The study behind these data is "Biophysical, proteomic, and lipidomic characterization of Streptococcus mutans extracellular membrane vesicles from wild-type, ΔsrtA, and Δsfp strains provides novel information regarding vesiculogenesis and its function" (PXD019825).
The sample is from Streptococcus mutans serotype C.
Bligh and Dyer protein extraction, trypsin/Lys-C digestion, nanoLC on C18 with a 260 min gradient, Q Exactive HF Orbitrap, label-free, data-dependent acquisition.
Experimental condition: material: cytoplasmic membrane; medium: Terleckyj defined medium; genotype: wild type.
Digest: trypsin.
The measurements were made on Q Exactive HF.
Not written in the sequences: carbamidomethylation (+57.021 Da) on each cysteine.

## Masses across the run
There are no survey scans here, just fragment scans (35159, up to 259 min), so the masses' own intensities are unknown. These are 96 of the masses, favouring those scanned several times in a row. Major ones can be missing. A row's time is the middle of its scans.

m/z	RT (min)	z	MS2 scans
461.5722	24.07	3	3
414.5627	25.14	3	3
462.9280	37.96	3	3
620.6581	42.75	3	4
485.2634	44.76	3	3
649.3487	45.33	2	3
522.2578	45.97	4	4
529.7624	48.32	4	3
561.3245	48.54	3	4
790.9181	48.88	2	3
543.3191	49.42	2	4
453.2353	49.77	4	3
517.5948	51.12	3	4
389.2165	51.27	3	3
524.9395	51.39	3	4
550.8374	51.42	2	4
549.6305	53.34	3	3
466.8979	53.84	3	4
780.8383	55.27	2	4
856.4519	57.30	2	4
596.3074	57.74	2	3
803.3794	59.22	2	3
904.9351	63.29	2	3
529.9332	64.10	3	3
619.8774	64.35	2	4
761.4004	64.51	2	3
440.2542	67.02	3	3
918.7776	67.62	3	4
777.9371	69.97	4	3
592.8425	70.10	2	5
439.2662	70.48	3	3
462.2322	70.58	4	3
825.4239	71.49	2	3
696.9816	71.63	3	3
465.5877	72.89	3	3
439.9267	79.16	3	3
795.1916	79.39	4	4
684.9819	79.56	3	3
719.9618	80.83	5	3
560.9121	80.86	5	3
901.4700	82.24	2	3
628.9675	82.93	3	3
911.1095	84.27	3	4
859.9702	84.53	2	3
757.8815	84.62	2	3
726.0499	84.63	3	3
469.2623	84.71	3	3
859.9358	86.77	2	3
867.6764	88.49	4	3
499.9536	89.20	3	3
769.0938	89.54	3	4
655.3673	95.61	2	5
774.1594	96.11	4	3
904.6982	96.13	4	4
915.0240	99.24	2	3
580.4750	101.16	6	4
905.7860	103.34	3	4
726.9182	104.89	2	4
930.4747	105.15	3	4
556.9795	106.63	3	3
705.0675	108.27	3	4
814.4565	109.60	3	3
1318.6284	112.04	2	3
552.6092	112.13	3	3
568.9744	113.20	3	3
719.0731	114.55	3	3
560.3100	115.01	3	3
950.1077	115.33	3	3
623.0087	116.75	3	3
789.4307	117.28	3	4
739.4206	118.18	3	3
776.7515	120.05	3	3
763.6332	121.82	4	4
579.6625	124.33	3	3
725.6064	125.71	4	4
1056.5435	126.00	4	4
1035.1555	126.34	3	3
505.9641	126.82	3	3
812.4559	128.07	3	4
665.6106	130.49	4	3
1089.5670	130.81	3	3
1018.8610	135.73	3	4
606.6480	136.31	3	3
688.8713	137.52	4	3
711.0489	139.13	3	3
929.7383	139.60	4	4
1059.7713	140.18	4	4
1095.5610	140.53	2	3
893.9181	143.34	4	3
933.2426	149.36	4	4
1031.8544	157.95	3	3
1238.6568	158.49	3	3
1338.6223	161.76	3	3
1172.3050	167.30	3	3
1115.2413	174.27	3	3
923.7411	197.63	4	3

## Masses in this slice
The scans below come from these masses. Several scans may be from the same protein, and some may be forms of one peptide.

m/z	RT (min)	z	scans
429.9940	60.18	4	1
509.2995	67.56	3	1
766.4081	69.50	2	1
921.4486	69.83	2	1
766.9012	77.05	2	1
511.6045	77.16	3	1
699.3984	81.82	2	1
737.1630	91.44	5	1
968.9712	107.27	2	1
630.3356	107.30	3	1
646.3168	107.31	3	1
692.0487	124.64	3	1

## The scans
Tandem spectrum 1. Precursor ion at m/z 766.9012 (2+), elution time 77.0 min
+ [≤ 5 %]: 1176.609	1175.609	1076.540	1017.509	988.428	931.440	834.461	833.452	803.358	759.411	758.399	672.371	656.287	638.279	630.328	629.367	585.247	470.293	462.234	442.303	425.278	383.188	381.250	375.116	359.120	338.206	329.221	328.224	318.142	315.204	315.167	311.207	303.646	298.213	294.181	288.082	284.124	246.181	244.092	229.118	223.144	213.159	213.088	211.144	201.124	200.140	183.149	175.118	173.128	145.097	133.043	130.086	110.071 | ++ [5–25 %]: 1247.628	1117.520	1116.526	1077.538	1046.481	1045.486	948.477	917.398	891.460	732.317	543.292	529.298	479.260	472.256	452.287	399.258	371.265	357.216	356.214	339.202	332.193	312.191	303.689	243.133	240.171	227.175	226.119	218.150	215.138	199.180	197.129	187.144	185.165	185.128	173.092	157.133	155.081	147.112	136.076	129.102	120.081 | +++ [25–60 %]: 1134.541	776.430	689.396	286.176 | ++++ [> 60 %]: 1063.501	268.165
Matched peaks: {"120.08": "immonium F", "129.10": "y_1-H2O", "130.09": "y_1-NH3", "145.10": "a_2", "147.11": "y_1", "155.08": "b_2-H2O", "157.13": "internal LA-CO", "173.09": "b_2", "183.15": "internal PL-CO", "185.13": "internal LA", "187.14": "internal TI-CO", "197.13": "internal TI-H2O", "199.18": "internal IL-CO", "200.14": "y_2-H2O", "201.12": "y_2-NH3", "211.14": "internal PL", "215.14": "internal TI", "218.15": "y_2", "227.18": "internal IL", "244.09": "internal AN[Deamidated]G", "268.17": "b_3-H2O", "286.18": "b_3", "288.08": "internal N[Deamidated]GD", "298.21": "internal ILA", "315.17": "y_3-NH3", "328.22": "internal TIL", "332.19": "y_3", "359.12": "internal AN[Deamidated]GD", "371.27": "a_4", "375.12": "internal N[Deamidated]GDS", "381.25": "b_4-H2O", "399.26": "b_4", "442.30": "a_5", "452.29": "b_5-H2O", "462.23": "y_4-NH3", "470.29": "b_5", "472.26": "internal PLFN", "479.26": "y_4", "543.29": "internal PLFNA", "672.37": "y_6-NH3", "689.40": "y_6", "776.43": "y_7", "891.46": "y_8", "948.48": "y_9", "1045.49": "y_10-H2O", "1046.48": "y_10-NH3", "1063.50": "y_10", "1116.53": "y_11-H2O", "1117.52": "y_11-NH3", "1134.54": "y_11", "1247.63": "y_12"}
Potential peptides:
* ATILAN[Deamidated]GDSPLFNAK 0.99
From: Lipid II isoglutaminyl synthase (glutamine-hydrolyzing) subunit MurT (murT, A0AAX1K405)

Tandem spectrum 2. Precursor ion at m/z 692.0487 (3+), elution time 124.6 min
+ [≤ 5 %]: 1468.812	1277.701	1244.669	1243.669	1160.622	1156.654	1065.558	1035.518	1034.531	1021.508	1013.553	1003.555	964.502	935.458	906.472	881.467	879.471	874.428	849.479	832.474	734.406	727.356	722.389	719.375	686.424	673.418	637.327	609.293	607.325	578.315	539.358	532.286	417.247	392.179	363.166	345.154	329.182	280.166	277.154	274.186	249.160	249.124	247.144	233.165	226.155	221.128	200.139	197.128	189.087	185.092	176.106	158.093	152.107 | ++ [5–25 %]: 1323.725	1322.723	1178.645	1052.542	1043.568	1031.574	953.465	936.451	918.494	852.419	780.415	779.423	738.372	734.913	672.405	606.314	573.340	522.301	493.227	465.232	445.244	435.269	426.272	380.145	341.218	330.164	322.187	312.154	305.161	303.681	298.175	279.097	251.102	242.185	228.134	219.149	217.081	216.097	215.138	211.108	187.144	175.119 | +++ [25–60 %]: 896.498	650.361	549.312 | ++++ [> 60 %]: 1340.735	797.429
Matched peaks: {"158.09": "y_1-NH3", "175.12": "y_1", "185.09": "internal PS", "187.14": "a_2", "189.09": "internal TD-CO", "197.13": "b_2-H2O", "200.14": "internal NI-CO", "215.14": "b_2", "216.10": "internal TN", "217.08": "internal TD", "219.15": "internal FV-CO", "221.13": "internal FT-CO", "226.16": "internal KP", "228.13": "internal NI", "242.19": "internal LK", "247.14": "internal FV", "249.12": "internal FT", "249.16": "internal YL-CO", "251.10": "internal DY-CO", "277.15": "internal YL", "279.10": "internal DY", "280.17": "internal PSL-H2O", "298.18": "internal PSL", "305.16": "y_2-NH3", "312.15": "b_3-H2O", "322.19": "y_2", "329.18": "internal TNI", "330.16": "b_3", "345.15": "internal FTN-H2O", "363.17": "internal FTN", "380.15": "internal TDY", "392.18": "internal DYL", "426.27": "internal LKPS", "435.27": "y_3", "445.24": "internal PSLF", "465.23": "a_4", "493.23": "b_4", "532.29": "y_4-NH3", "549.31": "y_4", "578.32": "a_5", "606.31": "b_5", "650.36": "y_5", "734.41": "b_6", "734.91": "y_12++", "779.42": "y_6-H2O", "797.43": "y_6", "879.47": "y_7-NH3", "896.50": "y_7", "918.49": "b_8", "1013.55": "b_9-H2O", "1031.57": "b_9", "1043.57": "y_8", "1156.65": "y_9", "1160.62": "b_10-H2O", "1178.65": "b_10", "1243.67": "y_10", "1244.67": "y_10 isotope", "1277.70": "b_11", "1322.72": "y_11-H2O", "1323.73": "y_11-NH3", "1340.74": "y_11", "1468.81": "y_12"}
Potential peptides:
* ITDYLKPSLFVFTNIFR 0.99
From: Lipid II isoglutaminyl synthase (glutamine-hydrolyzing) subunit MurT (murT, A0AAX1K405)

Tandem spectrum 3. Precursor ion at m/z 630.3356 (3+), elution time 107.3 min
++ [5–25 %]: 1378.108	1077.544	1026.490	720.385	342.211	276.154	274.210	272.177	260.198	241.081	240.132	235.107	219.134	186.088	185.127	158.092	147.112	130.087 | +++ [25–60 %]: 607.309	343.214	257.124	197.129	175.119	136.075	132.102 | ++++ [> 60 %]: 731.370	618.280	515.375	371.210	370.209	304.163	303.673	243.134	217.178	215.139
Matched peaks: {"130.09": "y_1-NH3", "147.11": "y_1", "215.14": "a_2", "243.13": "b_2", "276.15": "y_2", "607.31": "y_5", "1077.54": "y_9"}
Potential peptides:
* IEQAEKLEDILSMIEK 0.90
From: Lipid II isoglutaminyl synthase (glutamine-hydrolyzing) subunit MurT (murT, A0AAX1K405)

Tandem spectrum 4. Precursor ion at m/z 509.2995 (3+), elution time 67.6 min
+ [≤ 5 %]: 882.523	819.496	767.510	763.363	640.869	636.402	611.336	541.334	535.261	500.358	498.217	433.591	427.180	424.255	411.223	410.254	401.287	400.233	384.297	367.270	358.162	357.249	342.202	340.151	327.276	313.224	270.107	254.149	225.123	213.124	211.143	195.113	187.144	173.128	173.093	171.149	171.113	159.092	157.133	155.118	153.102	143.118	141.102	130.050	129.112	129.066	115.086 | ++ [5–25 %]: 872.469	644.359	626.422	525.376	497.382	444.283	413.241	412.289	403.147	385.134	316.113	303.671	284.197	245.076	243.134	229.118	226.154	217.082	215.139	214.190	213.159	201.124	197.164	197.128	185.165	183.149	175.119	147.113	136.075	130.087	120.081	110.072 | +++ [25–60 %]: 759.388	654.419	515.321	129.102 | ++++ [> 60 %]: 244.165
Matched peaks: {"129.10": "y_1-H2O", "130.09": "y_1-NH3", "143.12": "internal AV-CO", "147.11": "y_1", "171.11": "internal AV", "173.13": "internal SL-CO", "183.15": "internal LP-CO", "185.17": "internal VL-CO", "201.12": "internal SL", "211.14": "internal LP", "213.16": "internal VL", "214.19": "a_2", "215.14": "internal LE-CO", "217.08": "internal DE-CO", "225.12": "internal LE-H2O", "226.15": "y_2-H2O", "229.12": "internal ID", "243.13": "internal LE", "244.17": "y_2", "245.08": "internal DE", "284.20": "internal IAV", "313.22": "b_3", "316.11": "internal DEA", "340.15": "internal EID-H2O", "342.20": "internal VLE", "357.25": "y_3", "358.16": "internal EID", "384.30": "a_4", "403.15": "internal DEAS", "412.29": "b_4", "413.24": "internal AVLE", "444.28": "y_4", "497.38": "a_5", "515.32": "y_5", "525.38": "b_5", "626.42": "a_6", "636.40": "b_6-H2O", "644.36": "y_6", "654.42": "b_6", "759.39": "y_7", "767.51": "b_7", "872.47": "y_8", "882.52": "b_8"}
Potential peptides:
* KIAVLEIDEASLPK 0.99
From: Lipid II isoglutaminyl synthase (glutamine-hydrolyzing) subunit MurT (murT, A0AAX1K405)

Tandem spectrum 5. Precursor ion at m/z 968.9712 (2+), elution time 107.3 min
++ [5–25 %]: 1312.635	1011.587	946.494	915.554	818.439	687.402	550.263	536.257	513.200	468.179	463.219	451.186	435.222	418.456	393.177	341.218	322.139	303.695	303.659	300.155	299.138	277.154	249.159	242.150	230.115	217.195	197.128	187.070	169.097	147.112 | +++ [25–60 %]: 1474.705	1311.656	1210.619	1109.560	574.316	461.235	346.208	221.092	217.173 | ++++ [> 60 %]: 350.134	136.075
Matched peaks: {"136.08": "immonium Y", "147.11": "y_1", "187.07": "internal GE", "221.09": "b_2", "249.16": "internal IY-CO", "277.15": "internal IY", "300.16": "internal GEI", "322.14": "a_3", "346.21": "y_4", "350.13": "b_3", "393.18": "internal TYQ", "435.22": "a_4", "461.24": "y_5", "463.22": "b_4", "574.32": "y_6", "687.40": "y_7", "818.44": "y_8", "946.49": "y_9", "1109.56": "y_10", "1210.62": "y_11", "1311.66": "y_12", "1474.71": "y_13"}
Potential peptides:
* YGEIYTTYQMILDGAAK 0.99
From: Lipid II isoglutaminyl synthase (glutamine-hydrolyzing) subunit MurT (murT, A0AAX1K405)

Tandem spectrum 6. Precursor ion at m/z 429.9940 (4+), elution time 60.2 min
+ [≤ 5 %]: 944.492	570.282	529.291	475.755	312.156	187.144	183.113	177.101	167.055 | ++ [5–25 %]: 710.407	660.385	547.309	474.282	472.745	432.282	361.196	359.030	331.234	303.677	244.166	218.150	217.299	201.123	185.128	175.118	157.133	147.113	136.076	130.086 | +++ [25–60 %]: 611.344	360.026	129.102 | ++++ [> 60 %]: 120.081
Matched peaks: {"129.10": "y_1-H2O", "130.09": "y_1-NH3", "147.11": "y_1", "157.13": "a_2", "185.13": "b_2", "201.12": "y_2-NH3", "218.15": "y_2", "331.23": "y_3", "432.28": "y_4", "472.75": "b_8++", "529.29": "b_9++", "547.31": "y_5", "660.39": "y_6", "944.49": "b_8"}
Potential peptides:
* IALKCDKDILDTLAK 0.99
From: Lipid II isoglutaminyl synthase (glutamine-hydrolyzing) subunit MurT (murT, A0AAX1K405)

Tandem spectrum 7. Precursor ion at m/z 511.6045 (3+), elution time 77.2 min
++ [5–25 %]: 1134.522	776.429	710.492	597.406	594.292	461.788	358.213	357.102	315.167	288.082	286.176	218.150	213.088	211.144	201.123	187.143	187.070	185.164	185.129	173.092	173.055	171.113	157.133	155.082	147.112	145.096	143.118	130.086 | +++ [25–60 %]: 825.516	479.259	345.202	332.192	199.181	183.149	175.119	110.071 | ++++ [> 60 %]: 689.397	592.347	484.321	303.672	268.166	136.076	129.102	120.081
The same neutral mass as scan 1, at another charge and at about the same time. The peaks in common include that scan's b_2, b_3, y_1, y_2, y_3, y_4, y_6 and y_7.
Matched peaks: {"120.08": "immonium F", "129.10": "y_1-H2O", "130.09": "y_1-NH3", "145.10": "a_2", "147.11": "y_1", "155.08": "b_2-H2O", "157.13": "internal LA-CO", "173.06": "internal N[Deamidated]G", "173.09": "b_2", "183.15": "internal PL-CO", "185.13": "internal LA", "187.07": "internal AN[Deamidated]", "201.12": "y_2-NH3", "211.14": "internal PL", "218.15": "y_2", "268.17": "b_3-H2O", "286.18": "b_3", "288.08": "internal N[Deamidated]GD", "315.17": "y_3-NH3", "332.19": "y_3", "345.20": "y_6++", "358.21": "internal PLF", "479.26": "y_4", "592.35": "y_5", "689.40": "y_6", "776.43": "y_7"}
Potential peptides:
* ATILAN[Deamidated]GDSPLFNAK 0.90
From: Lipid II isoglutaminyl synthase (glutamine-hydrolyzing) subunit MurT (murT, A0AAX1K405)

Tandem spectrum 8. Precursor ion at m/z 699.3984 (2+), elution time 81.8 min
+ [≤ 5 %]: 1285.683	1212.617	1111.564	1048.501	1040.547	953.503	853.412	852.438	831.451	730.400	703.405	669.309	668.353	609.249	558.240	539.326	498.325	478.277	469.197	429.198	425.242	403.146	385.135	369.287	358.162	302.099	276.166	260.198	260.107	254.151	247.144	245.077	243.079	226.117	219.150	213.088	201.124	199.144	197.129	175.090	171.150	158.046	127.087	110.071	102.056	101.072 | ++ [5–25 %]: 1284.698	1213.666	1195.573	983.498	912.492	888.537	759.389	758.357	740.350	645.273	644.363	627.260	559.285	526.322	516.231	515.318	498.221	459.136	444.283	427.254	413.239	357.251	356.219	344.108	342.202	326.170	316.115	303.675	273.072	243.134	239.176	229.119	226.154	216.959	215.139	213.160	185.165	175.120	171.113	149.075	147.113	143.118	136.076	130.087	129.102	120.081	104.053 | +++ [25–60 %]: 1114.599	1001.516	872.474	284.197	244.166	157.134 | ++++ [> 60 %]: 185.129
Relative to scan 4, the neutral mass is about 128.09 Da lighter. Shared peaks include scan 4's y_1, y_2, y_3, y_4, y_5, y_6, y_7 and y_8. Moved by the same mass: scan 4's b_3 to 185.13 (b_2 here), b_4 to 284.20 (b_3 here), b_6 to 526.32 (b_5 here).
Matched peaks: {"102.06": "immonium E", "129.10": "y_1-H2O", "130.09": "y_1-NH3", "143.12": "internal AV-CO", "147.11": "y_1", "157.13": "a_2", "171.11": "internal AV", "185.13": "b_2", "185.17": "internal VL-CO", "201.12": "internal SL", "213.16": "internal VL", "215.14": "internal LE-CO", "226.15": "y_2-H2O", "229.12": "internal ID", "243.13": "internal LE", "244.17": "y_2", "245.08": "internal DE", "284.20": "b_3", "316.12": "internal DEA", "342.20": "internal VLE", "356.22": "internal LEI", "357.25": "y_3", "358.16": "internal EID", "403.15": "internal DEAS", "413.24": "internal AVLE", "427.25": "y_4-NH3", "429.20": "internal IDEA", "444.28": "y_4", "515.32": "y_5", "526.32": "b_5", "644.36": "y_6", "759.39": "y_7", "872.47": "y_8", "983.50": "y_9-H2O", "1001.52": "y_9", "1114.60": "y_10", "1213.67": "y_11", "1284.70": "y_12"}
Potential peptides:
* IAVLEIDEASLPK 0.99
From: Lipid II isoglutaminyl synthase (glutamine-hydrolyzing) subunit MurT (murT, A0AAX1K405)

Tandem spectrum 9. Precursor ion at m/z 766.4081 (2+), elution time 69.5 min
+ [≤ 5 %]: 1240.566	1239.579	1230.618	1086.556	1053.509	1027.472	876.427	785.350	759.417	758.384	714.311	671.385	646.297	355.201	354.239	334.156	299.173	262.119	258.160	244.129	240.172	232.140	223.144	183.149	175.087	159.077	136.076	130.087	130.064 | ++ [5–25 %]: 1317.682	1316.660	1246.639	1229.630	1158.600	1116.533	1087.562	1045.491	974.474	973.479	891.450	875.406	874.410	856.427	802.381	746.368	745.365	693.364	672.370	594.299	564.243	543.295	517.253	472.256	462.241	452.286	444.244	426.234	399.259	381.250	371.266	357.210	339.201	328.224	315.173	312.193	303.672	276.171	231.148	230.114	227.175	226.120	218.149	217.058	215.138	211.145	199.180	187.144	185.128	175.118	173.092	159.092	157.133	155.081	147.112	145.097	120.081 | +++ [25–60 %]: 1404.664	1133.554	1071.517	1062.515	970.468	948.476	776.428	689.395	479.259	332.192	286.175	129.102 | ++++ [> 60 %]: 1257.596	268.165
Compared with scan 1, the neutral mass is about 0.99 Da lighter. The peaks in common include scan 1's y_1, y_2, y_3, y_4, y_6, y_7, y_8 and y_9. Moved by the same mass: scan 1's y_10 to 1062.52, y_11 to 1133.55, y_12 to 1246.64.
Matched peaks: {"120.08": "immonium F", "129.10": "y_1-H2O", "130.09": "y_1-NH3", "145.10": "a_2", "147.11": "y_1", "155.08": "b_2-H2O", "157.13": "internal LA-CO", "173.09": "b_2", "183.15": "internal PL-CO", "185.13": "internal LA", "187.14": "internal TI-CO", "199.18": "internal IL-CO", "211.15": "internal PL", "215.14": "internal TI", "218.15": "y_2", "227.18": "internal IL", "262.12": "internal FN", "268.17": "b_3-H2O", "286.18": "b_3", "299.17": "internal LAN", "328.22": "internal TIL", "332.19": "y_3", "371.27": "a_4", "381.25": "b_4-H2O", "399.26": "b_4", "452.29": "b_5-H2O", "472.26": "internal PLFN", "479.26": "y_4", "672.37": "y_6-NH3", "689.40": "y_6", "776.43": "y_7", "891.45": "y_8", "948.48": "y_9", "1045.49": "y_10-NH3", "1062.52": "y_10", "1116.53": "y_11-NH3", "1133.55": "y_11", "1246.64": "y_12"}
Potential peptides:
* ATILANGDSPLFNAK 0.99
From: Lipid II isoglutaminyl synthase (glutamine-hydrolyzing) subunit MurT (murT, A0AAX1K405)

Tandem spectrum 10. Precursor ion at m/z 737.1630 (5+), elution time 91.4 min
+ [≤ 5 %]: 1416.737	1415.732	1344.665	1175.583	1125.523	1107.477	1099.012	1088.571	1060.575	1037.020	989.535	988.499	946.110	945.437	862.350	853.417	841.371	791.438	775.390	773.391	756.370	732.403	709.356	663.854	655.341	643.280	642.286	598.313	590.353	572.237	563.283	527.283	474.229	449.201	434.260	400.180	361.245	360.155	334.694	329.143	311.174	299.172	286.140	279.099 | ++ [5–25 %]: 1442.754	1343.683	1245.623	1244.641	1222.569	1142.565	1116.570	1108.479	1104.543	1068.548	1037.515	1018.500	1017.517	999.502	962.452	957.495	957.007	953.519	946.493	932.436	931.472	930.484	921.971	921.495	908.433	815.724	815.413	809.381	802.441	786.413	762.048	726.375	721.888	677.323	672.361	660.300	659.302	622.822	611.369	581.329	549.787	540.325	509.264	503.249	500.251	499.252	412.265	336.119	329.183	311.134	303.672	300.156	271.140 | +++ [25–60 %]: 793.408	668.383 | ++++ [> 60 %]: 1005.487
Matched peaks: {"311.17": "b_3-H2O", "329.18": "b_3", "361.25": "y_3", "474.23": "b_4-H2O", "563.28": "b_5", "590.35": "y_5", "659.30": "b_6-H2O", "660.30": "b_6-NH3", "677.32": "b_6", "762.05": "y_19+++", "773.39": "b_7-NH3", "945.44": "b_9-NH3", "953.52": "y_8", "957.01": "y_16++", "962.45": "b_9", "1037.02": "y_17++", "1037.52": "y_17++ isotope", "1068.55": "y_9", "1108.48": "b_10-NH3", "1125.52": "b_10", "1142.57": "y_19++", "1222.57": "y_20++", "1415.73": "y_12", "1416.74": "y_12 isotope"}
Potential peptides:
* LNTYANLGDYICPNCGFHRPHLDYSLTQLTK 0.90
From: Lipid II isoglutaminyl synthase (glutamine-hydrolyzing) subunit MurT (murT, A0AAX1K405)
Another precursor seems to contribute: RALAQAGFDSVQVVEAQAVPDPDFSTVK [z=4] - b_4 412.27, y_4 434.26, b_5 540.33, y_5 581.33, b_7 668.38, y_7 793.41, y_8 908.43, b_9 930.48, y_9 1005.49, b_10 1017.52, b_12 1244.64

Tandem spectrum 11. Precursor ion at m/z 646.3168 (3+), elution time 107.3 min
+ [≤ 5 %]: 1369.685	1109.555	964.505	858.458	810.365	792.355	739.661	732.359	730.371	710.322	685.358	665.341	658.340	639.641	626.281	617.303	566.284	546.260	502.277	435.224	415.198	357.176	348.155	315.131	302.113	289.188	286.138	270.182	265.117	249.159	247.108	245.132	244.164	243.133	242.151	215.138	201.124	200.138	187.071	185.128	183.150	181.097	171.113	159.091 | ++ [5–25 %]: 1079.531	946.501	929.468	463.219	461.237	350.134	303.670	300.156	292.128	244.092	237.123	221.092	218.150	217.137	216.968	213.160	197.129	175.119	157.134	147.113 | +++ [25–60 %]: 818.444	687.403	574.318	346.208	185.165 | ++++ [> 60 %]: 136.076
Same neutral mass as scan 5, at another charge and at about the same time. Recurring here: that scan's y_1, y_4, y_5, y_6, y_7, y_8, y_9 and y_10.
Matched peaks: {"136.08": "immonium Y", "147.11": "y_1", "187.07": "internal GE", "200.14": "y_2-H2O", "201.12": "y_2-NH3", "215.14": "internal EI-CO", "217.14": "internal MI-CO", "218.15": "y_2", "221.09": "b_2", "237.12": "internal YT-CO", "243.13": "internal EI", "244.09": "internal DGA", "245.13": "internal MI", "247.11": "internal YT-H2O", "265.12": "internal YT", "286.14": "internal LDG", "289.19": "y_3", "292.13": "internal YQ", "300.16": "internal GEI", "315.13": "internal DGAA", "346.21": "y_4", "350.13": "b_3", "357.18": "internal LDGA", "435.22": "a_4", "461.24": "y_5", "463.22": "b_4", "574.32": "y_6", "626.28": "b_5", "687.40": "y_7", "810.37": "b_7-H2O", "818.44": "y_8", "929.47": "y_9-NH3", "946.50": "y_9", "1109.56": "y_10"}
Potential peptides:
* YGEIYTTYQMILDGAAK 0.99
From: Lipid II isoglutaminyl synthase (glutamine-hydrolyzing) subunit MurT (murT, A0AAX1K405)

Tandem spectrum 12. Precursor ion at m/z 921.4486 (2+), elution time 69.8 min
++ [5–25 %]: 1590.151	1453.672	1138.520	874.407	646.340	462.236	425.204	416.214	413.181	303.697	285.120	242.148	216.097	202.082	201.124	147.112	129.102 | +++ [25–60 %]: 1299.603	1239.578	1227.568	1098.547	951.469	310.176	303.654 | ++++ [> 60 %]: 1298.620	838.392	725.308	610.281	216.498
Matched peaks: {"129.10": "y_1-H2O", "147.11": "y_1", "201.12": "b_2", "202.08": "internal SN", "216.10": "internal NT", "310.18": "y_2", "416.21": "b_4", "425.20": "y_3", "610.28": "y_5", "725.31": "y_6", "838.39": "y_7", "951.47": "y_8", "1098.55": "y_9", "1227.57": "y_10", "1298.62": "y_11"}
Potential peptides:
* ISNTQAEFIIDGQDYK 0.99
From: Lipid II isoglutaminyl synthase (glutamine-hydrolyzing) subunit MurT (murT, A0AAX1K405)

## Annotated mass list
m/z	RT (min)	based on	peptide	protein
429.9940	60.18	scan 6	IALKCDKDILDTLAK	murT
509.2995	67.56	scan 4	KIAVLEIDEASLPK	murT
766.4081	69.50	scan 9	ATILANGDSPLFNAK	murT
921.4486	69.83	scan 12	ISNTQAEFIIDGQDYK	murT
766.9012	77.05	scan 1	ATILAN[Deamidated]GDSPLFNAK	murT
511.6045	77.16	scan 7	ATILAN[Deamidated]GDSPLFNAK	murT
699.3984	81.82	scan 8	IAVLEIDEASLPK	murT
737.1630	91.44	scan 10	LNTYANLGDYICPNCGFHRPHLDYSLTQLTK	murT
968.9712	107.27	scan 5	YGEIYTTYQMILDGAAK	murT
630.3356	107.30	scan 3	IEQAEKLEDILSMIEK	murT
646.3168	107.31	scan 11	YGEIYTTYQMILDGAAK	murT
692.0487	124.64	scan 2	ITDYLKPSLFVFTNIFR	murT

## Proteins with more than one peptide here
- Scans 1, 2, 3, 4, 5, 6, 7, 8, 9, 10, 11 and 12: 9 peptides of Lipid II isoglutaminyl synthase (glutamine-hydrolyzing) subunit MurT (murT, A0AAX1K405). These scans cover residues 32-46, 105-135, 141-157, 161-175, 216-262 and 399-414 of its 447 residues.